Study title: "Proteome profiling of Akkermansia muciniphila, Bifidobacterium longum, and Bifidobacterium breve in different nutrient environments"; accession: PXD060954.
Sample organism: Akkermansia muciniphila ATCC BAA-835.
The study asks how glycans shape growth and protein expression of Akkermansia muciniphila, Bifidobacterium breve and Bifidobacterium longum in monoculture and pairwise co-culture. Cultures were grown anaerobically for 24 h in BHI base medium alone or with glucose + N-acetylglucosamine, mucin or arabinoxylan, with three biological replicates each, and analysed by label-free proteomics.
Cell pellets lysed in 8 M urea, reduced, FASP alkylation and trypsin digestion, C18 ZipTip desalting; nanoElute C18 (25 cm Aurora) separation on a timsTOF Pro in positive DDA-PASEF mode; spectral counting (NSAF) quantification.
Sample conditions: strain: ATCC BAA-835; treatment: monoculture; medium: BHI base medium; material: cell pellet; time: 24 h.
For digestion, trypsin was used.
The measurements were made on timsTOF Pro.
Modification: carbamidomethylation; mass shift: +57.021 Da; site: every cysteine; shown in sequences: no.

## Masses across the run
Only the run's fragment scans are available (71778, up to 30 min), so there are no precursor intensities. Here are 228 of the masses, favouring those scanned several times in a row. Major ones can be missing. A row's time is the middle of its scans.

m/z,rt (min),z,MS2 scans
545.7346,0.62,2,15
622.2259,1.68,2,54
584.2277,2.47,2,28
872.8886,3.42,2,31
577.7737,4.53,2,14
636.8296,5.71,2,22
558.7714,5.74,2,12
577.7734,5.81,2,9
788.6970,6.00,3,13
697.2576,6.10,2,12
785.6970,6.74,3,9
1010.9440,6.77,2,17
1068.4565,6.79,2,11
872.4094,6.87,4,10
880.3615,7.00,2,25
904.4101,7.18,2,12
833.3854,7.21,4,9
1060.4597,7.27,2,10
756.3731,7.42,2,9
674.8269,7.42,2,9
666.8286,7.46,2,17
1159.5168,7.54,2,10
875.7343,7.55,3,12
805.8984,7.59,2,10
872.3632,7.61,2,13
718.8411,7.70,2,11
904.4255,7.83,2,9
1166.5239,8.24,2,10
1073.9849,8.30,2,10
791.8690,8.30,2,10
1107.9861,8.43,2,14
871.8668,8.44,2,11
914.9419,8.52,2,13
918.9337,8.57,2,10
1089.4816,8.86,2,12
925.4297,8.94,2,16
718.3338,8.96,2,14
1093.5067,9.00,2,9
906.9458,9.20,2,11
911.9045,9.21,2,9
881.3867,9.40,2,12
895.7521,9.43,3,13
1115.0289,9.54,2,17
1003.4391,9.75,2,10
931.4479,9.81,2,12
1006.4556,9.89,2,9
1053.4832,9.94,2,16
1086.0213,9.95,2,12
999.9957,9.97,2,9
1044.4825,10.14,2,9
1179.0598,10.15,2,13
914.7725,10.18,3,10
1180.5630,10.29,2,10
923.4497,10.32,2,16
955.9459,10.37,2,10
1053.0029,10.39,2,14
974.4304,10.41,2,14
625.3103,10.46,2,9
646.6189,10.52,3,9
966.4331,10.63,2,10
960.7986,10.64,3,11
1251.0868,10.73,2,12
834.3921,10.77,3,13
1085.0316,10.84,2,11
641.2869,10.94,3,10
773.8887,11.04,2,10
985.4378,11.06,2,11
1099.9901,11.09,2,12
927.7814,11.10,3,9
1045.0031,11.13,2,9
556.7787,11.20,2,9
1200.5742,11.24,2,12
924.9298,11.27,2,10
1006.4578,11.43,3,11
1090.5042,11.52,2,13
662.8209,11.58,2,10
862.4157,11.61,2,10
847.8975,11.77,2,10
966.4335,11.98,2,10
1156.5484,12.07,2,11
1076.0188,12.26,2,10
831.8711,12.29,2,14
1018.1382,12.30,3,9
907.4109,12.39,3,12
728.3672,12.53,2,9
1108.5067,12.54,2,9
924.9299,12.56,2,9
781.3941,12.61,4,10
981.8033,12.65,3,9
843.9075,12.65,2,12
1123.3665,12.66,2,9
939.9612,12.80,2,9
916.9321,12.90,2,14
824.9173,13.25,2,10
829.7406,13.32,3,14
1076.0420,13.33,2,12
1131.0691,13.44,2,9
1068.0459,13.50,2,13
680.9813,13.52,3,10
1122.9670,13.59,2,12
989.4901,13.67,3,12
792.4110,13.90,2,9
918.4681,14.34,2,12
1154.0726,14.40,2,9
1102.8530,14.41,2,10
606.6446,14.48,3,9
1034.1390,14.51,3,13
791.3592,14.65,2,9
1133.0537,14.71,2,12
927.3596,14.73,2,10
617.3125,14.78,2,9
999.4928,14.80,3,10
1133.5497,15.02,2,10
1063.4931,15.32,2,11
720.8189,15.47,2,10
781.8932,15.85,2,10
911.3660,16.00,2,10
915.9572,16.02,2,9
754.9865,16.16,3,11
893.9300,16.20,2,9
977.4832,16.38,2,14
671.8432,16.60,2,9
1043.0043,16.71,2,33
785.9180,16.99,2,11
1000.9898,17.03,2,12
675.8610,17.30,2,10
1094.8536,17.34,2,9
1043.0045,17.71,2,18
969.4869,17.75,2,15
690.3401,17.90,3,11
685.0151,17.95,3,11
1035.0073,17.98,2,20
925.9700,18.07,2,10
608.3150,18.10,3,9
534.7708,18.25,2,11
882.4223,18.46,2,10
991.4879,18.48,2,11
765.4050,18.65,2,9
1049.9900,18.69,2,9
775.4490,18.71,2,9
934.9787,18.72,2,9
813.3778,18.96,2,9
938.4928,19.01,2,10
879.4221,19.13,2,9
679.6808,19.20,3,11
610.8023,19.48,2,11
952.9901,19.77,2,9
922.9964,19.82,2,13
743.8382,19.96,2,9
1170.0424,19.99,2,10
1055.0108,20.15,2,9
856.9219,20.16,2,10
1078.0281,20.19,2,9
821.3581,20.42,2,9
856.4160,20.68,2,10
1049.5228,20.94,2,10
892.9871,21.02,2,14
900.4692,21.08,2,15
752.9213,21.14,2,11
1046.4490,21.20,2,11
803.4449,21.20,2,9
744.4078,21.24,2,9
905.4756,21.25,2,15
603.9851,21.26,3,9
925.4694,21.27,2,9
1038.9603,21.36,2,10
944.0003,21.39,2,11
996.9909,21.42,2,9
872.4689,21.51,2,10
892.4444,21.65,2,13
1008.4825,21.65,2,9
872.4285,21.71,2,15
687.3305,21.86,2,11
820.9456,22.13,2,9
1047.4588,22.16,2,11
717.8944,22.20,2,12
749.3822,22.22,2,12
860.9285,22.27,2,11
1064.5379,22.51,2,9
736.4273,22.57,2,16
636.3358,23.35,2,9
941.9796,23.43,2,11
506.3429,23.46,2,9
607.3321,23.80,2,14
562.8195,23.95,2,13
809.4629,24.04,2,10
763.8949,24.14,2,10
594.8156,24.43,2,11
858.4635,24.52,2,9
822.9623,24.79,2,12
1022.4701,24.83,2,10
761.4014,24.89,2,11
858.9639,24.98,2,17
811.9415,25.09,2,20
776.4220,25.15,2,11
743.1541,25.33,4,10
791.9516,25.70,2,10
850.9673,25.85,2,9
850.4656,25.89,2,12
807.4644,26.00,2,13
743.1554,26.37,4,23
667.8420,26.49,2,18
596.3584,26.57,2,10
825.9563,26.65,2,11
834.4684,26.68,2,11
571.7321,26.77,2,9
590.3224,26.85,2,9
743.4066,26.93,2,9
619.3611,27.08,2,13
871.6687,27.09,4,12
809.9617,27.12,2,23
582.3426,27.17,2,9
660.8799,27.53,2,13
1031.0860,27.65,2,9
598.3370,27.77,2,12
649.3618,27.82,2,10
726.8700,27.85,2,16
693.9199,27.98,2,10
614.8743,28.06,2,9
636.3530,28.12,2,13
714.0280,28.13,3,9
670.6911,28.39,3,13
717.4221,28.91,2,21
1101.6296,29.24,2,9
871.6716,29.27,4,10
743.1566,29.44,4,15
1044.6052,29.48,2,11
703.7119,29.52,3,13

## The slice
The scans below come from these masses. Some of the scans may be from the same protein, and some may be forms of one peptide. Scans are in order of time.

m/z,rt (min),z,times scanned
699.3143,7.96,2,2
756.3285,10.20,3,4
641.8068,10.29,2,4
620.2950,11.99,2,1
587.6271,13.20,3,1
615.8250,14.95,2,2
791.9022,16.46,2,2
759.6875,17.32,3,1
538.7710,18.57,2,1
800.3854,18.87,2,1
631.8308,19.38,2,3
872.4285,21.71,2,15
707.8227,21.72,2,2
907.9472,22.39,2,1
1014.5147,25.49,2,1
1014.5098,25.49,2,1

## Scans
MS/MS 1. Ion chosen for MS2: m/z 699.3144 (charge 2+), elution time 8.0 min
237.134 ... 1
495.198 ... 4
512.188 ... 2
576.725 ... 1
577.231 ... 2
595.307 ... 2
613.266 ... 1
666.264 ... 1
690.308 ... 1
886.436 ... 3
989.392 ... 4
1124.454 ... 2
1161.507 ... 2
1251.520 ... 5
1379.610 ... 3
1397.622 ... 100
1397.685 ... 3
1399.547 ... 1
Proposed peptides:
1. [-17.0265]-QWADWGFDYVK - 0.60
Fragment matches:
237.134 ... 1 (?)
495.198 ... 4 (?)
512.188 ... 2 (?)
576.725 ... 1 (?)
577.231 ... 2 (?)
595.307 ... 2 (?)
613.266 ... 1 (?)
666.264 ... 1 (?)
690.308 ... 1 (precursor-H2O^2)
886.436 ... 3 (?)
989.392 ... 4 (b8)
1124.454 ... 2 (?)
1161.507 ... 2 (?)
1251.520 ... 5 (b10)
1379.610 ... 3 (?)
1397.622 ... 100 (precursor)
1397.685 ... 3 (?)
1399.547 ... 1 (?)

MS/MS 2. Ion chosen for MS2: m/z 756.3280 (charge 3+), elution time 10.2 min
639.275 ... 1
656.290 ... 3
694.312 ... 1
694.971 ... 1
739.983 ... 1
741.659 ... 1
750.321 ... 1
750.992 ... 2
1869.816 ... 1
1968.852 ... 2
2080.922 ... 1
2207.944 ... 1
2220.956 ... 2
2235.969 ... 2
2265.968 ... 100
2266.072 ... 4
Proposed peptides: none found

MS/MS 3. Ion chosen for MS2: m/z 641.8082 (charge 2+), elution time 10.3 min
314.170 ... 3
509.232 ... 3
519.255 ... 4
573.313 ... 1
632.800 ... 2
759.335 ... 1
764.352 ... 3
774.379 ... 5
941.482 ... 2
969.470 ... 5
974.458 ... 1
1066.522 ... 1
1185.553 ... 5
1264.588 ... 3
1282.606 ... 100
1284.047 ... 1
Proposed peptides: not identified

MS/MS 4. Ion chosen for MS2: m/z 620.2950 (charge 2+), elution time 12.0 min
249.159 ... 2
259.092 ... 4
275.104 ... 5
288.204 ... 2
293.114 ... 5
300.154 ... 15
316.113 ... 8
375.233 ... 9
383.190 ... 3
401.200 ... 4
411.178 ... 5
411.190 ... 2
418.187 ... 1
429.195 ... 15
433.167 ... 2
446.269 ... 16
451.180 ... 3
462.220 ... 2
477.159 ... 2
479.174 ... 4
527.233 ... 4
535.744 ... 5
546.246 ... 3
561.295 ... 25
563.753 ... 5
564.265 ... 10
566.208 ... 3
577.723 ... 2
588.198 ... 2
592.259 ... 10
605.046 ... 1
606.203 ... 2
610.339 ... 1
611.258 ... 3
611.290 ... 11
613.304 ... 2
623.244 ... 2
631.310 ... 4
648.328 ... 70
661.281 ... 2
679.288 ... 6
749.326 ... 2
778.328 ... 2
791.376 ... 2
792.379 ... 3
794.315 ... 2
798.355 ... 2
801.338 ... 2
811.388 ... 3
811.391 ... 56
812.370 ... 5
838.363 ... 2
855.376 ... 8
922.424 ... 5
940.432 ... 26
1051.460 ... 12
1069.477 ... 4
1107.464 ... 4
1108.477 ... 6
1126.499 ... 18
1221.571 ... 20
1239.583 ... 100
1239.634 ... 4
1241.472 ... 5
Proposed peptides:
1. LGEEYSDASLR - 0.99
Fragment matches:
249.159 ... 2 (?)
259.092 ... 4 (EE internal)
275.104 ... 5 (EY-H2O internal)
288.204 ... 2 (y2)
293.114 ... 5 (EY internal)
300.154 ... 15 (b3)
316.113 ... 8 (GEE internal)
375.233 ... 9 (y3)
383.190 ... 3 (?)
401.200 ... 4 (a4)
411.178 ... 5 (?)
411.190 ... 2 (b4-H2O)
418.187 ... 1 (?)
429.195 ... 15 (b4)
433.167 ... 2 (?)
446.269 ... 16 (y4)
451.180 ... 3 (?)
462.220 ... 2 (?)
477.159 ... 2 (?)
479.174 ... 4 (GEEY internal)
527.233 ... 4 (?)
535.744 ... 5 (?)
546.246 ... 3 (?)
561.295 ... 25 (y5)
563.753 ... 5 (y10^2)
564.265 ... 10 (a5)
566.208 ... 3 (?)
577.723 ... 2 (?)
588.198 ... 2 (?)
592.259 ... 10 (b5)
605.046 ... 1 (?)
606.203 ... 2 (?)
610.339 ... 1 (?)
611.258 ... 3 (?)
611.290 ... 11 (precursor-H2O^2)
613.304 ... 2 (?)
623.244 ... 2 (?)
631.310 ... 4 (?)
648.328 ... 70 (y6)
661.281 ... 2 (b6-H2O)
679.288 ... 6 (b6)
749.326 ... 2 (?)
778.328 ... 2 (?)
791.376 ... 2 (?)
792.379 ... 3 (?)
794.315 ... 2 (b7)
798.355 ... 2 (?)
801.338 ... 2 (?)
811.388 ... 3 (?)
811.391 ... 56 (y7)
812.370 ... 5 (?)
838.363 ... 2 (?)
855.376 ... 8 (?)
922.424 ... 5 (y8-H2O)
940.432 ... 26 (y8)
1051.460 ... 12 (y9-H2O)
1069.477 ... 4 (y9)
1107.464 ... 4 (?)
1108.477 ... 6 (y10-H2O)
1126.499 ... 18 (y10)
1221.571 ... 20 (?)
1239.583 ... 100 (precursor)
1239.634 ... 4 (?)
1241.472 ... 5 (?)

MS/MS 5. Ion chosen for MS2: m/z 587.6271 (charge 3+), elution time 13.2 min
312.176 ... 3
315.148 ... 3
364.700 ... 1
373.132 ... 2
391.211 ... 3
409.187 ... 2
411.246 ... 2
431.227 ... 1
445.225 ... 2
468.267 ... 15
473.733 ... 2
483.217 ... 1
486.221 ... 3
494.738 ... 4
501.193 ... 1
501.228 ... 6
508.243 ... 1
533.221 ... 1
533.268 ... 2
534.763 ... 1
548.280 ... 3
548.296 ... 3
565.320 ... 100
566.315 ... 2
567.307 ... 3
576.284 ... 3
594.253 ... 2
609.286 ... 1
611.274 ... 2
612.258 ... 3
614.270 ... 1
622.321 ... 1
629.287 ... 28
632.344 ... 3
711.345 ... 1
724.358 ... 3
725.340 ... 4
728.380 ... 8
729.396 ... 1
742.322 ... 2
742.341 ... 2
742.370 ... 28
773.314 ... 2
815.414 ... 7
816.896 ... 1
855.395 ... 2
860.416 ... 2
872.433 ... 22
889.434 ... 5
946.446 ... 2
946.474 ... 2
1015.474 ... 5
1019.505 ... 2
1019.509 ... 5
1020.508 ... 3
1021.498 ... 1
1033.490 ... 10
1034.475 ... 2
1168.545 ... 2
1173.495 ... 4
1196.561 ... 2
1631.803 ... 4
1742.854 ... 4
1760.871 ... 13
Proposed peptides:
1. KQEDQIFGSYPGVHR - 0.99
Fragment matches:
312.176 ... 3 (y2)
315.148 ... 3 (b5^2)
364.700 ... 1 (y6^2)
373.132 ... 2 (QED internal)
391.211 ... 3 (?)
409.187 ... 2 (?)
411.246 ... 2 (y3)
431.227 ... 1 (?)
445.225 ... 2 (b7^2)
468.267 ... 15 (y4)
473.733 ... 2 (b8^2)
483.217 ... 1 (b4-H2O)
486.221 ... 3 (EDQI internal)
494.738 ... 4 (?)
501.193 ... 1 (QEDQ internal)
501.228 ... 6 (b4)
508.243 ... 1 (b9-H2O^2)
533.221 ... 1 (?)
533.268 ... 2 (?)
534.763 ... 1 (?)
548.280 ... 3 (?)
548.296 ... 3 (y5-NH3)
565.320 ... 100 (y5)
566.315 ... 2 (?)
567.307 ... 3 (?)
576.284 ... 3 (?)
594.253 ... 2 (?)
609.286 ... 1 (?)
611.274 ... 2 (b5-H2O)
612.258 ... 3 (b5-NH3)
614.270 ... 1 (?)
622.321 ... 1 (y11-NH3^2)
629.287 ... 28 (b5)
632.344 ... 3 (?)
711.345 ... 1 (?)
724.358 ... 3 (b6-H2O)
725.340 ... 4 (?)
728.380 ... 8 (y6)
729.396 ... 1 (?)
742.322 ... 2 (?)
742.341 ... 2 (?)
742.370 ... 28 (b6)
773.314 ... 2 (?)
815.414 ... 7 (y7)
816.896 ... 1 (y14^2)
855.395 ... 2 (?)
860.416 ... 2 (?)
872.433 ... 22 (y8)
889.434 ... 5 (b7)
946.446 ... 2 (?)
946.474 ... 2 (b8)
1015.474 ... 5 (b9-H2O)
1019.505 ... 2 (y9)
1019.509 ... 5 (?)
1020.508 ... 3 (y9 isotope)
1021.498 ... 1 (?)
1033.490 ... 10 (b9)
1034.475 ... 2 (?)
1168.545 ... 2 (?)
1173.495 ... 4 (?)
1196.561 ... 2 (b10)
1631.803 ... 4 (?)
1742.854 ... 4 (?)
1760.871 ... 13 (precursor)

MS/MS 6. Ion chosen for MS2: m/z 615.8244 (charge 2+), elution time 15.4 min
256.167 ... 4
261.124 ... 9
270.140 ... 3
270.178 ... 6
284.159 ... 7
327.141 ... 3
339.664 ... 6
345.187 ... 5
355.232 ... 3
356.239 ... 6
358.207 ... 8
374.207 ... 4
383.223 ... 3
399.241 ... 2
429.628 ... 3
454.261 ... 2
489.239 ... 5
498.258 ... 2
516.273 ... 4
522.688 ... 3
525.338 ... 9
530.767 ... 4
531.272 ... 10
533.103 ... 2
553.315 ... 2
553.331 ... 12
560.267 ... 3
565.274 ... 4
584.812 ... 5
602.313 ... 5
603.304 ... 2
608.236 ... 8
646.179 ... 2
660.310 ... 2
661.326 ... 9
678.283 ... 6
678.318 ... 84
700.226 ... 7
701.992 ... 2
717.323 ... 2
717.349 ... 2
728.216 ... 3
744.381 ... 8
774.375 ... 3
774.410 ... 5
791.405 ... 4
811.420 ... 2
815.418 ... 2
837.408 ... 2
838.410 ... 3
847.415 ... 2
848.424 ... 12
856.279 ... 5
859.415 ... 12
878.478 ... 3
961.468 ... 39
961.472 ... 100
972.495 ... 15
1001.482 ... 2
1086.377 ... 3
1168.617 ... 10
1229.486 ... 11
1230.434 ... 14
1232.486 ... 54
Proposed peptides: unassigned

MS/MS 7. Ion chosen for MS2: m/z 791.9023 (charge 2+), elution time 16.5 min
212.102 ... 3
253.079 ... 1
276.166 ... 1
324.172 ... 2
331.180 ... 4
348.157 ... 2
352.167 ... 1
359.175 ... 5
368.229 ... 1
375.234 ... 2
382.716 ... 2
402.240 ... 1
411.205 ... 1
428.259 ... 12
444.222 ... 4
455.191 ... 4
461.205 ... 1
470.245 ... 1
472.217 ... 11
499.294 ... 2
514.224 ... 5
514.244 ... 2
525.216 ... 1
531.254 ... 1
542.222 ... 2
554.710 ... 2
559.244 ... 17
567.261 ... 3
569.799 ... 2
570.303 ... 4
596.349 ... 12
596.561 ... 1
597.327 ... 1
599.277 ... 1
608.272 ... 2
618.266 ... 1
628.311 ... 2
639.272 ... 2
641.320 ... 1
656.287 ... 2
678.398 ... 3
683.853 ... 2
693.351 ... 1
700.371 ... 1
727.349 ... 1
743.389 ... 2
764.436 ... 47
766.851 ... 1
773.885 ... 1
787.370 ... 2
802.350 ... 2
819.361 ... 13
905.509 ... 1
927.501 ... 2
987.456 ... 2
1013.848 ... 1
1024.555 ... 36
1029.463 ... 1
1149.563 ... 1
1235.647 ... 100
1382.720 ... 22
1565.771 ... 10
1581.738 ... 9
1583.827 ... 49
Proposed peptides:
1. AEFPNPYPAPAPGVR - 0.99
Fragment matches:
212.102 ... 3 (PN internal)
253.079 ... 1 (?)
276.166 ... 1 (?)
324.172 ... 2 (?)
331.180 ... 4 (?)
348.157 ... 2 (b3)
352.167 ... 1 (?)
359.175 ... 5 (?)
368.229 ... 1 (?)
375.234 ... 2 (?)
382.716 ... 2 (y8^2)
402.240 ... 1 (?)
411.205 ... 1 (?)
428.259 ... 12 (y4)
444.222 ... 4 (?)
455.191 ... 4 (?)
461.205 ... 1 (?)
470.245 ... 1 (?)
472.217 ... 11 (PNPY internal)
499.294 ... 2 (y5)
514.224 ... 5 (?)
514.244 ... 2 (?)
525.216 ... 1 (?)
531.254 ... 1 (a5)
542.222 ... 2 (b5-NH3)
554.710 ... 2 (?)
559.244 ... 17 (b5)
567.261 ... 3 (?)
569.799 ... 2 (y11^2)
570.303 ... 4 (?)
596.349 ... 12 (y6)
596.561 ... 1 (?)
597.327 ... 1 (?)
599.277 ... 1 (?)
608.272 ... 2 (?)
618.266 ... 1 (?)
628.311 ... 2 (?)
639.272 ... 2 (b6-NH3)
641.320 ... 1 (?)
656.287 ... 2 (b6)
678.398 ... 3 (?)
683.853 ... 2 (?)
693.351 ... 1 (?)
700.371 ... 1 (?)
727.349 ... 1 (?)
743.389 ... 2 (?)
764.436 ... 47 (y8)
766.851 ... 1 (?)
773.885 ... 1 (?)
787.370 ... 2 (?)
802.350 ... 2 (b7-NH3)
819.361 ... 13 (b7)
905.509 ... 1 (?)
927.501 ... 2 (y9)
987.456 ... 2 (b9)
1013.848 ... 1 (?)
1024.555 ... 36 (y10)
1029.463 ... 1 (?)
1149.563 ... 1 (?)
1235.647 ... 100 (y12)
1382.720 ... 22 (y13)
1565.771 ... 10 (?)
1581.738 ... 9 (?)
1583.827 ... 49 (?)

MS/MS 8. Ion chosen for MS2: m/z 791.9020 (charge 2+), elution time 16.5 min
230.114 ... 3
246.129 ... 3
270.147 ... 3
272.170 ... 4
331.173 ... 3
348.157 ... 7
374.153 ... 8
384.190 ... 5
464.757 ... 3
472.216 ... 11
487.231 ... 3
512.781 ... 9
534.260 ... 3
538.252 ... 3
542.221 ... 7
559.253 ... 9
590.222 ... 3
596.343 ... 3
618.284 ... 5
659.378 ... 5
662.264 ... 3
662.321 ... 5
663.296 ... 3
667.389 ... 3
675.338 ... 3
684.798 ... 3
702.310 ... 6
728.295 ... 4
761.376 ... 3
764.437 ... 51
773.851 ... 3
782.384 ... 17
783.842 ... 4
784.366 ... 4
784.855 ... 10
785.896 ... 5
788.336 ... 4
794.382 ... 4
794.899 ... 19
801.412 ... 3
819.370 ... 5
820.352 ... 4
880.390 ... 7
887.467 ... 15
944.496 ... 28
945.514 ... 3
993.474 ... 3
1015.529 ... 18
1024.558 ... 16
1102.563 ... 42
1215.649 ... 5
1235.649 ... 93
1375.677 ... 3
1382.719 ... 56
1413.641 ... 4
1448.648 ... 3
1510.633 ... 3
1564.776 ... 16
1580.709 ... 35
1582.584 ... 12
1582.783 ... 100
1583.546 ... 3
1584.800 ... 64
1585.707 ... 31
Same precursor as scan 7 and at about the same time. Shared peaks include that scan's b3, b5, b7, y6, y8, y10, y12 and y13.
Proposed peptides:
1. AEFPNPYPAPAPGVR - 0.85
Fragment matches:
230.114 ... 3 (?)
246.129 ... 3 (?)
270.147 ... 3 (?)
272.170 ... 4 (?)
331.173 ... 3 (?)
348.157 ... 7 (b3)
374.153 ... 8 (?)
384.190 ... 5 (?)
464.757 ... 3 (?)
472.216 ... 11 (PNPY internal)
487.231 ... 3 (?)
512.781 ... 9 (y10^2)
534.260 ... 3 (?)
538.252 ... 3 (?)
542.221 ... 7 (b5-NH3)
559.253 ... 9 (b5)
590.222 ... 3 (?)
596.343 ... 3 (y6)
618.284 ... 5 (?)
659.378 ... 5 (?)
662.264 ... 3 (?)
662.321 ... 5 (?)
663.296 ... 3 (?)
667.389 ... 3 (y7)
675.338 ... 3 (?)
684.798 ... 3 (?)
702.310 ... 6 (?)
728.295 ... 4 (?)
761.376 ... 3 (?)
764.437 ... 51 (y8)
773.851 ... 3 (?)
782.384 ... 17 (?)
783.842 ... 4 (?)
784.366 ... 4 (?)
784.855 ... 10 (?)
785.896 ... 5 (?)
788.336 ... 4 (?)
794.382 ... 4 (?)
794.899 ... 19 (?)
801.412 ... 3 (?)
819.370 ... 5 (b7)
820.352 ... 4 (?)
880.390 ... 7 (?)
887.467 ... 15 (?)
944.496 ... 28 (?)
945.514 ... 3 (?)
993.474 ... 3 (?)
1015.529 ... 18 (?)
1024.558 ... 16 (y10)
1102.563 ... 42 (?)
1215.649 ... 5 (?)
1235.649 ... 93 (y12)
1375.677 ... 3 (?)
1382.719 ... 56 (y13)
1413.641 ... 4 (?)
1448.648 ... 3 (?)
1510.633 ... 3 (?)
1564.776 ... 16 (?)
1580.709 ... 35 (?)
1582.584 ... 12 (?)
1582.783 ... 100 (?)
1583.546 ... 3 (?)
1584.800 ... 64 (?)
1585.707 ... 31 (?)

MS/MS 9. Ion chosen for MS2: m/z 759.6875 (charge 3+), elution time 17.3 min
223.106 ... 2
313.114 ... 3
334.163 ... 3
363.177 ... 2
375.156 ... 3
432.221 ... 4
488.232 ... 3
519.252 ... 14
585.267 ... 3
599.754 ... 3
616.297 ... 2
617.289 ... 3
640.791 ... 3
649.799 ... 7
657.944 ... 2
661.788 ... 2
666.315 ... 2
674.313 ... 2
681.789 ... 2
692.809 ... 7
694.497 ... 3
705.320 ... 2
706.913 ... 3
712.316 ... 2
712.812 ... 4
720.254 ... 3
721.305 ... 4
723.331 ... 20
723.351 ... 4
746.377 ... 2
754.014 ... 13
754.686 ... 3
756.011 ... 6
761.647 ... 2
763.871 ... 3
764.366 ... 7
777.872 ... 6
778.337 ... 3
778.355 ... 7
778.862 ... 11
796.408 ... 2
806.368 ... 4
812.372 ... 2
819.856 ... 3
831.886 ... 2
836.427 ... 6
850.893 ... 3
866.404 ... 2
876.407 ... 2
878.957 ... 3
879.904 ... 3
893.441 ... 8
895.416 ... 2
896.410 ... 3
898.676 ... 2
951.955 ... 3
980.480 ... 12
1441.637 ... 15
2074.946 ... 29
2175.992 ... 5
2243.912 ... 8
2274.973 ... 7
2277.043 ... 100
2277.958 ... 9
Proposed peptides:
1. TTGDIQDHWGSVSGIGFSQER - 0.99
Fragment matches:
223.106 ... 2 (?)
313.114 ... 3 (?)
334.163 ... 3 (?)
363.177 ... 2 (?)
375.156 ... 3 (b4)
432.221 ... 4 (y3)
488.232 ... 3 (b5)
519.252 ... 14 (y4)
585.267 ... 3 (?)
599.754 ... 3 (b11^2)
616.297 ... 2 (b6)
617.289 ... 3 (?)
640.791 ... 3 (b12-NH3^2)
649.799 ... 7 (?)
657.944 ... 2 (?)
661.788 ... 2 (?)
666.315 ... 2 (y5)
674.313 ... 2 (?)
681.789 ... 2 (?)
692.809 ... 7 (b13^2)
694.497 ... 3 (?)
705.320 ... 2 (y6-H2O)
706.913 ... 3 (?)
712.316 ... 2 (b14-H2O^2)
712.812 ... 4 (b14-NH3^2)
720.254 ... 3 (?)
721.305 ... 4 (?)
723.331 ... 20 (?)
723.351 ... 4 (y6)
746.377 ... 2 (?)
754.014 ... 13 (precursor-NH3^3)
754.686 ... 3 (?)
756.011 ... 6 (?)
761.647 ... 2 (?)
763.871 ... 3 (?)
764.366 ... 7 (?)
777.872 ... 6 (b15^2)
778.337 ... 3 (?)
778.355 ... 7 (?)
778.862 ... 11 (?)
796.408 ... 2 (?)
806.368 ... 4 (b16^2)
812.372 ... 2 (?)
819.856 ... 3 (?)
831.886 ... 2 (?)
836.427 ... 6 (y7)
850.893 ... 3 (?)
866.404 ... 2 (?)
876.407 ... 2 (y8-NH3)
878.957 ... 3 (?)
879.904 ... 3 (b17^2)
893.441 ... 8 (y8)
895.416 ... 2 (y16^2)
896.410 ... 3 (?)
898.676 ... 2 (?)
951.955 ... 3 (y17^2)
980.480 ... 12 (y9)
1441.637 ... 15 (b14)
2074.946 ... 29 (y19)
2175.992 ... 5 (y20)
2243.912 ... 8 (?)
2274.973 ... 7 (?)
2277.043 ... 100 (precursor)
2277.958 ... 9 (?)

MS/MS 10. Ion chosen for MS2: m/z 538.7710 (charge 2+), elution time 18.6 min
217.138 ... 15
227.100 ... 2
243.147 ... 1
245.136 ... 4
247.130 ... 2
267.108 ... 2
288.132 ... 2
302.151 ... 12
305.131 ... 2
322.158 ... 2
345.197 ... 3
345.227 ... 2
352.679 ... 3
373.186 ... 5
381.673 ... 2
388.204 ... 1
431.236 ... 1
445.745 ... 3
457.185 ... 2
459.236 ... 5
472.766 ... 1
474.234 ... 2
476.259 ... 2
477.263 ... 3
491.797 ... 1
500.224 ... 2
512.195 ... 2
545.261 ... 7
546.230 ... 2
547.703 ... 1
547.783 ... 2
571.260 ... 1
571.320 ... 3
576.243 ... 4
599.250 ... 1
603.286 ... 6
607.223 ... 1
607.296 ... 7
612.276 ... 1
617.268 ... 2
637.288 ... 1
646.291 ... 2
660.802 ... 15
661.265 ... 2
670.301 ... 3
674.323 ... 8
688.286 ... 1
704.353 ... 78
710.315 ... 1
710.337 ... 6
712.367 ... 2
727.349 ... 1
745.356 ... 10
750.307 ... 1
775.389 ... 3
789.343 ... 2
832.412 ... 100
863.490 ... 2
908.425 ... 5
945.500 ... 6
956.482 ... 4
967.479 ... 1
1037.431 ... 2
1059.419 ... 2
Proposed peptides:
1. MIGAPMMGIR - 0.99
Fragment matches:
217.138 ... 15 (a2)
227.100 ... 2 (?)
243.147 ... 1 (?)
245.136 ... 4 (b2)
247.130 ... 2 (?)
267.108 ... 2 (?)
288.132 ... 2 (?)
302.151 ... 12 (b3)
305.131 ... 2 (?)
322.158 ... 2 (?)
345.197 ... 3 (?)
345.227 ... 2 (y3)
352.679 ... 3 (y6^2)
373.186 ... 5 (b4)
381.673 ... 2 (?)
388.204 ... 1 (y7^2)
431.236 ... 1 (?)
445.745 ... 3 (?)
457.185 ... 2 (?)
459.236 ... 5 (y4-NH3)
472.766 ... 1 (?)
474.234 ... 2 (?)
476.259 ... 2 (y4)
477.263 ... 3 (?)
491.797 ... 1 (?)
500.224 ... 2 (?)
512.195 ... 2 (?)
545.261 ... 7 (?)
546.230 ... 2 (?)
547.703 ... 1 (?)
547.783 ... 2 (?)
571.260 ... 1 (?)
571.320 ... 3 (?)
576.243 ... 4 (?)
599.250 ... 1 (?)
603.286 ... 6 (?)
607.223 ... 1 (?)
607.296 ... 7 (y5)
612.276 ... 1 (?)
617.268 ... 2 (?)
637.288 ... 1 (?)
646.291 ... 2 (?)
660.802 ... 15 (?)
661.265 ... 2 (?)
670.301 ... 3 (?)
674.323 ... 8 (?)
688.286 ... 1 (?)
704.353 ... 78 (y6)
710.315 ... 1 (?)
710.337 ... 6 (?)
712.367 ... 2 (?)
727.349 ... 1 (?)
745.356 ... 10 (?)
750.307 ... 1 (?)
775.389 ... 3 (y7)
789.343 ... 2 (b8)
832.412 ... 100 (y8)
863.490 ... 2 (?)
908.425 ... 5 (?)
945.500 ... 6 (y9)
956.482 ... 4 (?)
967.479 ... 1 (?)
1037.431 ... 2 (?)
1059.419 ... 2 (?)

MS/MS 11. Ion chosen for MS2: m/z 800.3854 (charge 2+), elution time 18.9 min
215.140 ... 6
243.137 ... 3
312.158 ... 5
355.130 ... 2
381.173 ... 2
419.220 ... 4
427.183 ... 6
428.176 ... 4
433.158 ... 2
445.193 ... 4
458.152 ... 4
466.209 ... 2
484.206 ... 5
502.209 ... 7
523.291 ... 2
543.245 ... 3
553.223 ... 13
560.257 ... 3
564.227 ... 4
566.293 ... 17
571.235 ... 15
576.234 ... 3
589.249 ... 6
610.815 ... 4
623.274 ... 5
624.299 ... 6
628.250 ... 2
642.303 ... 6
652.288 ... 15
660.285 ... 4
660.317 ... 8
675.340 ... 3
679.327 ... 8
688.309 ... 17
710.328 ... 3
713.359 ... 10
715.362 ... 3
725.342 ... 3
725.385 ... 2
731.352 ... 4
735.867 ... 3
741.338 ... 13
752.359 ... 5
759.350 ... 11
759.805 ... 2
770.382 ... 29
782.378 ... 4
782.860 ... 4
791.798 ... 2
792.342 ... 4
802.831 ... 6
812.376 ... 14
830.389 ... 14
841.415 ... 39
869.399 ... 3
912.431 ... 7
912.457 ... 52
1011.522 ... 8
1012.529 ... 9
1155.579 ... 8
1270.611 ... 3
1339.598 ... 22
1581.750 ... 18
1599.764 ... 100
Proposed peptides:
1. ELSDGSVAAGFFNTGK - 0.99
Fragment matches:
215.140 ... 6 (a2)
243.137 ... 3 (b2)
312.158 ... 5 (b3-H2O)
355.130 ... 2 (?)
381.173 ... 2 (?)
419.220 ... 4 (y4)
427.183 ... 6 (b4-H2O)
428.176 ... 4 (?)
433.158 ... 2 (?)
445.193 ... 4 (b4)
458.152 ... 4 (?)
466.209 ... 2 (GFFN internal)
484.206 ... 5 (b5-H2O)
502.209 ... 7 (b5)
523.291 ... 2 (?)
543.245 ... 3 (?)
553.223 ... 13 (?)
560.257 ... 3 (?)
564.227 ... 4 (?)
566.293 ... 17 (y5)
571.235 ... 15 (b6-H2O)
576.234 ... 3 (?)
589.249 ... 6 (b6)
610.815 ... 4 (?)
623.274 ... 5 (?)
624.299 ... 6 (?)
628.250 ... 2 (?)
642.303 ... 6 (?)
652.288 ... 15 (?)
660.285 ... 4 (?)
660.317 ... 8 (a7)
675.340 ... 3 (?)
679.327 ... 8 (y14^2)
688.309 ... 17 (b7)
710.328 ... 3 (?)
713.359 ... 10 (y6)
715.362 ... 3 (?)
725.342 ... 3 (?)
725.385 ... 2 (?)
731.352 ... 4 (a8)
735.867 ... 3 (y15^2)
741.338 ... 13 (b8-H2O)
752.359 ... 5 (y7-H2O)
759.350 ... 11 (b8)
759.805 ... 2 (?)
770.382 ... 29 (y7)
782.378 ... 4 (?)
782.860 ... 4 (?)
791.798 ... 2 (?)
792.342 ... 4 (?)
802.831 ... 6 (?)
812.376 ... 14 (b9-H2O)
830.389 ... 14 (b9)
841.415 ... 39 (y8)
869.399 ... 3 (b10-H2O)
912.431 ... 7 (?)
912.457 ... 52 (y9)
1011.522 ... 8 (y10)
1012.529 ... 9 (y10 isotope)
1155.579 ... 8 (y12)
1270.611 ... 3 (y13)
1339.598 ... 22 (?)
1581.750 ... 18 (?)
1599.764 ... 100 (precursor)

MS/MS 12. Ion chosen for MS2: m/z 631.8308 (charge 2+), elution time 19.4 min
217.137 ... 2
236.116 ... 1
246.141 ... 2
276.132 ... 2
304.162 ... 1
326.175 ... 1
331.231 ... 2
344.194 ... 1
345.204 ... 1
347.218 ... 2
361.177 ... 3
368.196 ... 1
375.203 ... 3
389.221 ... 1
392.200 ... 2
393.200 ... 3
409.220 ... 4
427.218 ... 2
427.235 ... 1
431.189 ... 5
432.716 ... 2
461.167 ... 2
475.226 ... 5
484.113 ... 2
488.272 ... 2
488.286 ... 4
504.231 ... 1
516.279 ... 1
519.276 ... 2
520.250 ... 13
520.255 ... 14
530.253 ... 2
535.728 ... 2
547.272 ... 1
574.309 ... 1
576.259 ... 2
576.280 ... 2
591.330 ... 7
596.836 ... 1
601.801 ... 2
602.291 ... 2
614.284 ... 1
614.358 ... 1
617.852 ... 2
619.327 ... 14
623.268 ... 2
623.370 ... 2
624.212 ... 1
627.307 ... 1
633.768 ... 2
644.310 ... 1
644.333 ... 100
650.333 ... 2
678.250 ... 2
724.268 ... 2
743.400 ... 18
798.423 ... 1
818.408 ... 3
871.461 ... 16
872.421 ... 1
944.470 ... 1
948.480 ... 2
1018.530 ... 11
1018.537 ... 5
Proposed peptides:
1. MLFQVPVSGER - 0.99
Fragment matches:
217.137 ... 2 (a2)
236.116 ... 1 (?)
246.141 ... 2 (?)
276.132 ... 2 (FQ internal)
304.162 ... 1 (y2)
326.175 ... 1 (?)
331.231 ... 2 (?)
344.194 ... 1 (?)
345.204 ... 1 (?)
347.218 ... 2 (?)
361.177 ... 3 (y3)
368.196 ... 1 (?)
375.203 ... 3 (FQV internal)
389.221 ... 1 (?)
392.200 ... 2 (b3)
393.200 ... 3 (?)
409.220 ... 4 (?)
427.218 ... 2 (?)
427.235 ... 1 (y8-H2O^2)
431.189 ... 5 (y4-NH3)
432.716 ... 2 (?)
461.167 ... 2 (?)
475.226 ... 5 (?)
484.113 ... 2 (?)
488.272 ... 2 (?)
488.286 ... 4 (LFQV internal)
504.231 ... 1 (?)
516.279 ... 1 (?)
519.276 ... 2 (?)
520.250 ... 13 (?)
520.255 ... 14 (b4)
530.253 ... 2 (y5-NH3)
535.728 ... 2 (?)
547.272 ... 1 (?)
574.309 ... 1 (?)
576.259 ... 2 (?)
576.280 ... 2 (?)
591.330 ... 7 (a5)
596.836 ... 1 (?)
601.801 ... 2 (?)
602.291 ... 2 (b5-NH3)
614.284 ... 1 (?)
614.358 ... 1 (?)
617.852 ... 2 (?)
619.327 ... 14 (b5)
623.268 ... 2 (?)
623.370 ... 2 (?)
624.212 ... 1 (?)
627.307 ... 1 (y6-NH3)
633.768 ... 2 (?)
644.310 ... 1 (?)
644.333 ... 100 (y6)
650.333 ... 2 (?)
678.250 ... 2 (?)
724.268 ... 2 (?)
743.400 ... 18 (y7)
798.423 ... 1 (b7-NH3)
818.408 ... 3 (?)
871.461 ... 16 (y8)
872.421 ... 1 (?)
944.470 ... 1 (?)
948.480 ... 2 (?)
1018.530 ... 11 (y9)
1018.537 ... 5 (?)

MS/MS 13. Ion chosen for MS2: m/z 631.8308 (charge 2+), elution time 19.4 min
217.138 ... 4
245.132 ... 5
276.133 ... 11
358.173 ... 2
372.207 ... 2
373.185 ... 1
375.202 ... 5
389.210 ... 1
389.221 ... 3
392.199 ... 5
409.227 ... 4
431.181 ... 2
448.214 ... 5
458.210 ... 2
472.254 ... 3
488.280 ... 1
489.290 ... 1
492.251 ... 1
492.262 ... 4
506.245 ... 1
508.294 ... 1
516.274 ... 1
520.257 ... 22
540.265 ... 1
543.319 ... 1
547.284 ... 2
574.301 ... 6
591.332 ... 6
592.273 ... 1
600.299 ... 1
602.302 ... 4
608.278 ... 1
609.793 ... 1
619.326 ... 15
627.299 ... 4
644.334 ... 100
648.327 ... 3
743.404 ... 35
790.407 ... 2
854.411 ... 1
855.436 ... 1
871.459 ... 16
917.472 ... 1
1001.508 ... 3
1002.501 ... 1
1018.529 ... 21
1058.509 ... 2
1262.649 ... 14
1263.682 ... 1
Same precursor as scan 12 and at about the same time. Recurring here: that scan's b3, b4, b5, y6, y7, y8 and y9.
Proposed peptides:
1. MLFQVPVSGER - 0.99
Fragment matches:
217.138 ... 4 (a2)
245.132 ... 5 (b2)
276.133 ... 11 (FQ internal)
358.173 ... 2 (?)
372.207 ... 2 (y7^2)
373.185 ... 1 (?)
375.202 ... 5 (FQV internal)
389.210 ... 1 (?)
389.221 ... 3 (?)
392.199 ... 5 (b3)
409.227 ... 4 (?)
431.181 ... 2 (?)
448.214 ... 5 (y4)
458.210 ... 2 (?)
472.254 ... 3 (FQVP internal)
488.280 ... 1 (?)
489.290 ... 1 (?)
492.251 ... 1 (?)
492.262 ... 4 (a4)
506.245 ... 1 (?)
508.294 ... 1 (?)
516.274 ... 1 (?)
520.257 ... 22 (b4)
540.265 ... 1 (?)
543.319 ... 1 (?)
547.284 ... 2 (y5)
574.301 ... 6 (?)
591.332 ... 6 (a5)
592.273 ... 1 (?)
600.299 ... 1 (?)
602.302 ... 4 (b5-NH3)
608.278 ... 1 (?)
609.793 ... 1 (?)
619.326 ... 15 (b5)
627.299 ... 4 (?)
644.334 ... 100 (y6)
648.327 ... 3 (?)
743.404 ... 35 (y7)
790.407 ... 2 (?)
854.411 ... 1 (?)
855.436 ... 1 (?)
871.459 ... 16 (y8)
917.472 ... 1 (?)
1001.508 ... 3 (y9-NH3)
1002.501 ... 1 (?)
1018.529 ... 21 (y9)
1058.509 ... 2 (?)
1262.649 ... 14 (precursor)
1263.682 ... 1 (?)

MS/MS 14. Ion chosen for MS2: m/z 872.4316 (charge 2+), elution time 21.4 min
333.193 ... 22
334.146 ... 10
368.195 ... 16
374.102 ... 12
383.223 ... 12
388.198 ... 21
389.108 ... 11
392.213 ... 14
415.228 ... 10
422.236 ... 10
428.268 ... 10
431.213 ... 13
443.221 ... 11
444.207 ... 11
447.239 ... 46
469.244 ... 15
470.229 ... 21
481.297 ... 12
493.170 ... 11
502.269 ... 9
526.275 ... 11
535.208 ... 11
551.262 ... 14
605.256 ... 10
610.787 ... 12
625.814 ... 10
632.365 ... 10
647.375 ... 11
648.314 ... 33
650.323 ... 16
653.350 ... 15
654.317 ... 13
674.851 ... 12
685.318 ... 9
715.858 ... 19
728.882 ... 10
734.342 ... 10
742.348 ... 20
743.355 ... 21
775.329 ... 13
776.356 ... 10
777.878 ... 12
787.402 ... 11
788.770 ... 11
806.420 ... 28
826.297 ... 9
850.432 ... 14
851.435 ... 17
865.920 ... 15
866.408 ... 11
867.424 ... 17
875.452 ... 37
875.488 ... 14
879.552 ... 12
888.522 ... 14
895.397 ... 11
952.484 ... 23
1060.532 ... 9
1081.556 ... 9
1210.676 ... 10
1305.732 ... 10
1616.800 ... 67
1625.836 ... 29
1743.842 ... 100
Proposed peptides: no reliable match

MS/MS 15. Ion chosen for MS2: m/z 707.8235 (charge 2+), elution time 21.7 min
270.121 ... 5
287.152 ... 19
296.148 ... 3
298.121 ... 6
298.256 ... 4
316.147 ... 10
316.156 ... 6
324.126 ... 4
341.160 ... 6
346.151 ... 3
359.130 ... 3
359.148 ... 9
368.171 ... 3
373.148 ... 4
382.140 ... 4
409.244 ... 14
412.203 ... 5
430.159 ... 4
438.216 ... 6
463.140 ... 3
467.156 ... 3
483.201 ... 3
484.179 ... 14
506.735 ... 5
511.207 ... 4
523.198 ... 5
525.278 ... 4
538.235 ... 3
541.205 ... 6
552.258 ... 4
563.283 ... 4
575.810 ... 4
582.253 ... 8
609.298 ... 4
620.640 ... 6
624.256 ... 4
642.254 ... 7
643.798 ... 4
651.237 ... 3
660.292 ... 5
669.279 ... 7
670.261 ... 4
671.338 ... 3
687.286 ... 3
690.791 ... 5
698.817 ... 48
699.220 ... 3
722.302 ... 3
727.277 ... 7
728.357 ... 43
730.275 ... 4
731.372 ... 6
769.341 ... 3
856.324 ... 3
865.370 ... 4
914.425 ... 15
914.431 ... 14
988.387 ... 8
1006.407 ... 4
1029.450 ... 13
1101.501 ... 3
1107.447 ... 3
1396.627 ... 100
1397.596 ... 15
Proposed peptides:
1. QWADWGFDYVK - 0.99
Fragment matches:
270.121 ... 5 (?)
287.152 ... 19 (a2)
296.148 ... 3 (?)
298.121 ... 6 (b2-NH3)
298.256 ... 4 (?)
316.147 ... 10 (?)
316.156 ... 6 (?)
324.126 ... 4 (?)
341.160 ... 6 (?)
346.151 ... 3 (?)
359.130 ... 3 (?)
359.148 ... 9 (?)
368.171 ... 3 (b3-H2O)
373.148 ... 4 (WAD internal)
382.140 ... 4 (?)
409.244 ... 14 (y3)
412.203 ... 5 (?)
430.159 ... 4 (?)
438.216 ... 6 (?)
463.140 ... 3 (?)
467.156 ... 3 (?)
483.201 ... 3 (b4-H2O)
484.179 ... 14 (b4-NH3)
506.735 ... 5 (?)
511.207 ... 4 (?)
523.198 ... 5 (?)
525.278 ... 4 (?)
538.235 ... 3 (?)
541.205 ... 6 (?)
552.258 ... 4 (?)
563.283 ... 4 (?)
575.810 ... 4 (?)
582.253 ... 8 (?)
609.298 ... 4 (?)
620.640 ... 6 (?)
624.256 ... 4 (?)
642.254 ... 7 (?)
643.798 ... 4 (y10^2)
651.237 ... 3 (?)
660.292 ... 5 (?)
669.279 ... 7 (b5-H2O)
670.261 ... 4 (b5-NH3)
671.338 ... 3 (y5)
687.286 ... 3 (b5)
690.791 ... 5 (?)
698.817 ... 48 (precursor-H2O^2)
699.220 ... 3 (?)
722.302 ... 3 (?)
727.277 ... 7 (b6-NH3)
728.357 ... 43 (y6)
730.275 ... 4 (?)
731.372 ... 6 (?)
769.341 ... 3 (?)
856.324 ... 3 (?)
865.370 ... 4 (?)
914.425 ... 15 (?)
914.431 ... 14 (y7)
988.387 ... 8 (b8-H2O)
1006.407 ... 4 (b8)
1029.450 ... 13 (y8)
1101.501 ... 3 (?)
1107.447 ... 3 (?)
1396.627 ... 100 (?)
1397.596 ... 15 (?)

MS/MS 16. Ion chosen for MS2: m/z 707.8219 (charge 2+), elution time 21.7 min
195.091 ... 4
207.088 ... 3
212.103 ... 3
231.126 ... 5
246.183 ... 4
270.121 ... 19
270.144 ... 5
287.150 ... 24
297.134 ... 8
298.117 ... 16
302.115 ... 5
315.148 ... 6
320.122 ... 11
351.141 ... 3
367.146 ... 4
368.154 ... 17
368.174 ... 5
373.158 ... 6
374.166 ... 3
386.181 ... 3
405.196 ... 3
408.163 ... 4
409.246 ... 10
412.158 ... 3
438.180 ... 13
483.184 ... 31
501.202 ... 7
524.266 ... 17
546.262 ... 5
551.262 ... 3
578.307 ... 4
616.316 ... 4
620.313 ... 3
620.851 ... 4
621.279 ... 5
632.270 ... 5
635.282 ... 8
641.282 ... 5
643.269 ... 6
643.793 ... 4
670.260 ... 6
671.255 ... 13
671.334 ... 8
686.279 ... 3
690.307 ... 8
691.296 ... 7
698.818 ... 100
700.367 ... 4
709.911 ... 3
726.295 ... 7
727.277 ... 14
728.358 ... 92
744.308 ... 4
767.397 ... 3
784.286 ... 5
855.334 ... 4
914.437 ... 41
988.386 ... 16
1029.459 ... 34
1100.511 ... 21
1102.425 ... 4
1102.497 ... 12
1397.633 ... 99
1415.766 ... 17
The same precursor as scan 15 and at about the same time. The peaks in common include scan 15's y3, y5, y6, y7, y8 and y10^2.
Proposed peptides:
1. QWADWGFDYVK - 0.99
Fragment matches:
195.091 ... 4 (?)
207.088 ... 3 (?)
212.103 ... 3 (?)
231.126 ... 5 (?)
246.183 ... 4 (y2)
270.121 ... 19 (?)
270.144 ... 5 (?)
287.150 ... 24 (a2)
297.134 ... 8 (b2-H2O)
298.117 ... 16 (b2-NH3)
302.115 ... 5 (DW internal)
315.148 ... 6 (b2)
320.122 ... 11 (GFD internal)
351.141 ... 3 (?)
367.146 ... 4 (?)
368.154 ... 17 (?)
368.174 ... 5 (b3-H2O)
373.158 ... 6 (?)
374.166 ... 3 (?)
386.181 ... 3 (b3)
405.196 ... 3 (?)
408.163 ... 4 (?)
409.246 ... 10 (y3)
412.158 ... 3 (?)
438.180 ... 13 (?)
483.184 ... 31 (GFDY internal)
501.202 ... 7 (b4)
524.266 ... 17 (y4)
546.262 ... 5 (?)
551.262 ... 3 (?)
578.307 ... 4 (?)
616.316 ... 4 (?)
620.313 ... 3 (?)
620.851 ... 4 (?)
621.279 ... 5 (?)
632.270 ... 5 (?)
635.282 ... 8 (y10-NH3^2)
641.282 ... 5 (?)
643.269 ... 6 (?)
643.793 ... 4 (y10^2)
670.260 ... 6 (b5-NH3)
671.255 ... 13 (?)
671.334 ... 8 (y5)
686.279 ... 3 (?)
690.307 ... 8 (?)
691.296 ... 7 (?)
698.818 ... 100 (precursor-H2O^2)
700.367 ... 4 (?)
709.911 ... 3 (?)
726.295 ... 7 (b6-H2O)
727.277 ... 14 (b6-NH3)
728.358 ... 92 (y6)
744.308 ... 4 (b6)
767.397 ... 3 (?)
784.286 ... 5 (?)
855.334 ... 4 (?)
914.437 ... 41 (y7)
988.386 ... 16 (b8-H2O)
1029.459 ... 34 (y8)
1100.511 ... 21 (y9)
1102.425 ... 4 (?)
1102.497 ... 12 (?)
1397.633 ... 99 (?)
1415.766 ... 17 (?)

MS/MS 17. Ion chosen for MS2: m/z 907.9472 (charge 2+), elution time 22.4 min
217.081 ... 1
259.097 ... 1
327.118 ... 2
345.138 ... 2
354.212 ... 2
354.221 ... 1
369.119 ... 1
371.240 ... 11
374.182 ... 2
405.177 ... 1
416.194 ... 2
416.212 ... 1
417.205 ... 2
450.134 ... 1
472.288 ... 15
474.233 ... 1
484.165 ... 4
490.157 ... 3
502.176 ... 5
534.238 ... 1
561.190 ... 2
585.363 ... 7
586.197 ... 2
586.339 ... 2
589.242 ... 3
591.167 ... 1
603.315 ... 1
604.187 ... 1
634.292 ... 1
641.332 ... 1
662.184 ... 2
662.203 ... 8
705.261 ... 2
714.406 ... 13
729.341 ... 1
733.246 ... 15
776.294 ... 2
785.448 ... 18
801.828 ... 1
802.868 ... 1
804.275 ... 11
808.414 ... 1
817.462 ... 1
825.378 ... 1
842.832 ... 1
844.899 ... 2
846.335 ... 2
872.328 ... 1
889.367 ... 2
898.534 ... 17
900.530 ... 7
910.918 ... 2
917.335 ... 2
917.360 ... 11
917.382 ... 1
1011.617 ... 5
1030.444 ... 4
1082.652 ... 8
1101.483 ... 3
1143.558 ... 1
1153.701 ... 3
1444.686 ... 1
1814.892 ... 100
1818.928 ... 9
Proposed peptides:
1. AGDEECAALLAELTPVR - 0.99
Fragment matches:
217.081 ... 1 (?)
259.097 ... 1 (?)
327.118 ... 2 (?)
345.138 ... 2 (?)
354.212 ... 2 (y3-NH3)
354.221 ... 1 (?)
369.119 ... 1 (?)
371.240 ... 11 (y3)
374.182 ... 2 (?)
405.177 ... 1 (?)
416.194 ... 2 (CAAL internal)
416.212 ... 1 (?)
417.205 ... 2 (?)
450.134 ... 1 (?)
472.288 ... 15 (y4)
474.233 ... 1 (?)
484.165 ... 4 (b5-H2O)
490.157 ... 3 (EECA internal)
502.176 ... 5 (b5)
534.238 ... 1 (?)
561.190 ... 2 (?)
585.363 ... 7 (y5)
586.197 ... 2 (?)
586.339 ... 2 (?)
589.242 ... 3 (?)
591.167 ... 1 (?)
603.315 ... 1 (?)
604.187 ... 1 (?)
634.292 ... 1 (?)
641.332 ... 1 (?)
662.184 ... 2 (?)
662.203 ... 8 (b6)
705.261 ... 2 (?)
714.406 ... 13 (y6)
729.341 ... 1 (?)
733.246 ... 15 (b7)
776.294 ... 2 (?)
785.448 ... 18 (y7)
801.828 ... 1 (?)
802.868 ... 1 (?)
804.275 ... 11 (b8)
808.414 ... 1 (?)
817.462 ... 1 (?)
825.378 ... 1 (?)
842.832 ... 1 (?)
844.899 ... 2 (?)
846.335 ... 2 (?)
872.328 ... 1 (?)
889.367 ... 2 (a9)
898.534 ... 17 (y8)
900.530 ... 7 (?)
910.918 ... 2 (?)
917.335 ... 2 (?)
917.360 ... 11 (b9)
917.382 ... 1 (?)
1011.617 ... 5 (y9)
1030.444 ... 4 (b10)
1082.652 ... 8 (y10)
1101.483 ... 3 (b11)
1143.558 ... 1 (?)
1153.701 ... 3 (y11)
1444.686 ... 1 (?)
1814.892 ... 100 (precursor)
1818.928 ... 9 (?)

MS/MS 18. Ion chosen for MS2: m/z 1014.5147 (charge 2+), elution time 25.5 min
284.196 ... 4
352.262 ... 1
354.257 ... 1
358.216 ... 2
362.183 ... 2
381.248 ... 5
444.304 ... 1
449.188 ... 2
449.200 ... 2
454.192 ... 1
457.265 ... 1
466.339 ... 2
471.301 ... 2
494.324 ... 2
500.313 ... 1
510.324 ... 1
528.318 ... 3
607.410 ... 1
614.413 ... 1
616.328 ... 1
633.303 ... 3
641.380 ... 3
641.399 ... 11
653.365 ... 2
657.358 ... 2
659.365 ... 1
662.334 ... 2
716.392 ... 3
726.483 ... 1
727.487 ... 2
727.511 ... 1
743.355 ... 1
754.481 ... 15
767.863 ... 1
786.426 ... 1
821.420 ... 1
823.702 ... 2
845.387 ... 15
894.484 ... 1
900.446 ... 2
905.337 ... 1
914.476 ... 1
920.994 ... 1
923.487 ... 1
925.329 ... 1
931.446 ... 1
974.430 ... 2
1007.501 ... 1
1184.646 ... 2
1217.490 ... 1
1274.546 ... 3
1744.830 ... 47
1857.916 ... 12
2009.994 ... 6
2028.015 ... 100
Proposed peptides:
1. GLLPLFLGENEPDALNCR - 0.99
Fragment matches:
284.196 ... 4 (b3)
352.262 ... 1 (?)
354.257 ... 1 (?)
358.216 ... 2 (?)
362.183 ... 2 (?)
381.248 ... 5 (b4)
444.304 ... 1 (?)
449.188 ... 2 (y3)
449.200 ... 2 (?)
454.192 ... 1 (?)
457.265 ... 1 (?)
466.339 ... 2 (?)
471.301 ... 2 (?)
494.324 ... 2 (?)
500.313 ... 1 (?)
510.324 ... 1 (?)
528.318 ... 3 (PLFLG internal)
607.410 ... 1 (?)
614.413 ... 1 (?)
616.328 ... 1 (?)
633.303 ... 3 (y5)
641.380 ... 3 (?)
641.399 ... 11 (b6)
653.365 ... 2 (?)
657.358 ... 2 (PLFLGE internal)
659.365 ... 1 (?)
662.334 ... 2 (?)
716.392 ... 3 (?)
726.483 ... 1 (a7)
727.487 ... 2 (?)
727.511 ... 1 (?)
743.355 ... 1 (?)
754.481 ... 15 (b7)
767.863 ... 1 (y13^2)
786.426 ... 1 (?)
821.420 ... 1 (?)
823.702 ... 2 (?)
845.387 ... 15 (y7)
894.484 ... 1 (?)
900.446 ... 2 (?)
905.337 ... 1 (?)
914.476 ... 1 (?)
920.994 ... 1 (?)
923.487 ... 1 (?)
925.329 ... 1 (?)
931.446 ... 1 (?)
974.430 ... 2 (y8)
1007.501 ... 1 (?)
1184.646 ... 2 (?)
1217.490 ... 1 (?)
1274.546 ... 3 (y11)
1744.830 ... 47 (y15)
1857.916 ... 12 (y16)
2009.994 ... 6 (?)
2028.015 ... 100 (precursor)

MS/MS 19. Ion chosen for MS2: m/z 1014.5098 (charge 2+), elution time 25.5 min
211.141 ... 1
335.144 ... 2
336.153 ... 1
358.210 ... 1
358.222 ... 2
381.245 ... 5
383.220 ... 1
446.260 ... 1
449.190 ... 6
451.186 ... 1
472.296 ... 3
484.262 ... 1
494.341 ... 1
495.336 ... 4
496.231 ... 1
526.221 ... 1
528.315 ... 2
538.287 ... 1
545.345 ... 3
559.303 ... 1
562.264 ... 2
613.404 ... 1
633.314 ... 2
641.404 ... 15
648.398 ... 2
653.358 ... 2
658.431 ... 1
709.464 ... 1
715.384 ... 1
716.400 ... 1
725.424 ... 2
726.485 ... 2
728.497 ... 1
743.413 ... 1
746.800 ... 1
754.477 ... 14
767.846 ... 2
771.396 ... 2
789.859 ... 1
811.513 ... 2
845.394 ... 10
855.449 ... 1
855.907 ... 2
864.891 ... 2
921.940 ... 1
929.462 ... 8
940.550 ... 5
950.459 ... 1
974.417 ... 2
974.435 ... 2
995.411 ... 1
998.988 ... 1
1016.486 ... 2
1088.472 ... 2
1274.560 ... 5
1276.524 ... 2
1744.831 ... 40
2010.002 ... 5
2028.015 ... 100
The same precursor as scan 18 and at about the same time. Shared peaks include scan 18's b7, y3, y5, y7, y8, y11, y13^2 and y15.
Proposed peptides:
1. GLLPLFLGENEPDALNCR - 0.99
Fragment matches:
211.141 ... 1 (?)
335.144 ... 2 (y2)
336.153 ... 1 (?)
358.210 ... 1 (PLF internal)
358.222 ... 2 (?)
381.245 ... 5 (b4)
383.220 ... 1 (?)
446.260 ... 1 (?)
449.190 ... 6 (y3)
451.186 ... 1 (?)
472.296 ... 3 (?)
484.262 ... 1 (?)
494.341 ... 1 (b5)
495.336 ... 4 (?)
496.231 ... 1 (?)
526.221 ... 1 (?)
528.315 ... 2 (PLFLG internal)
538.287 ... 1 (?)
545.345 ... 3 (?)
559.303 ... 1 (?)
562.264 ... 2 (?)
613.404 ... 1 (a6)
633.314 ... 2 (y5)
641.404 ... 15 (b6)
648.398 ... 2 (?)
653.358 ... 2 (?)
658.431 ... 1 (?)
709.464 ... 1 (?)
715.384 ... 1 (?)
716.400 ... 1 (?)
725.424 ... 2 (?)
726.485 ... 2 (?)
728.497 ... 1 (?)
743.413 ... 1 (?)
746.800 ... 1 (?)
754.477 ... 14 (b7)
767.846 ... 2 (y13^2)
771.396 ... 2 (?)
789.859 ... 1 (?)
811.513 ... 2 (b8)
845.394 ... 10 (y7)
855.449 ... 1 (?)
855.907 ... 2 (?)
864.891 ... 2 (?)
921.940 ... 1 (?)
929.462 ... 8 (y16^2)
940.550 ... 5 (b9)
950.459 ... 1 (?)
974.417 ... 2 (?)
974.435 ... 2 (y8)
995.411 ... 1 (?)
998.988 ... 1 (?)
1016.486 ... 2 (?)
1088.472 ... 2 (y9)
1274.560 ... 5 (y11)
1276.524 ... 2 (?)
1744.831 ... 40 (y15)
2010.002 ... 5 (?)
2028.015 ... 100 (precursor)

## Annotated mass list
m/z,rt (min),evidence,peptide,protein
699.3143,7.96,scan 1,[-17.0265]-QWADWGFDYVK (uncertain),"Alpha-galactosidase (B2URC7), if the peptide is right"
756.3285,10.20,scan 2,unknown,-
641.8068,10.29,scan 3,unknown,-
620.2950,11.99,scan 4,LGEEYSDASLR,Uncharacterized protein (B2UP33)
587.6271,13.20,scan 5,KQEDQIFGSYPGVHR,Alpha-galactosidase (B2URC7)
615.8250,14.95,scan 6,unknown,-
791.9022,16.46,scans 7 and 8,AEFPNPYPAPAPGVR,Alpha-galactosidase (B2URC7)
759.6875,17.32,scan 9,TTGDIQDHWGSVSGIGFSQER,Alpha-galactosidase (B2URC7)
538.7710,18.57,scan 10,MIGAPMMGIR,Uncharacterized protein (B2UP33)
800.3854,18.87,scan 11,ELSDGSVAAGFFNTGK,Alpha-galactosidase (B2URC7)
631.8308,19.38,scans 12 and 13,MLFQVPVSGER,Alpha-galactosidase (B2URC7)
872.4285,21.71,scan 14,unknown,-
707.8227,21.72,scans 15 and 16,QWADWGFDYVK,Alpha-galactosidase (B2URC7)
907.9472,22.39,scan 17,AGDEECAALLAELTPVR,Uncharacterized protein (B2UP33)
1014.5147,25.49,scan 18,GLLPLFLGENEPDALNCR,Uncharacterized protein (B2UP33)
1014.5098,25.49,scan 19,GLLPLFLGENEPDALNCR,Uncharacterized protein (B2UP33)

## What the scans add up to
- Scans 4, 10, 17, 18 and 19: 4 peptides of Uncharacterized protein (Amuc_1993, B2UP33). These scans cover residues 36-46, 84-101, 163-172 and 252-268 of its 315 residues.
- Scans 5, 7, 8, 9, 11, 12, 13, 15 and 16: 6 peptides of Alpha-galactosidase (Amuc_1187, B2URC7). These scans cover residues 22-36, 61-71, 248-262, 280-290, 340-360 and 464-479 of its 533 residues. Scan 1 may belong here too.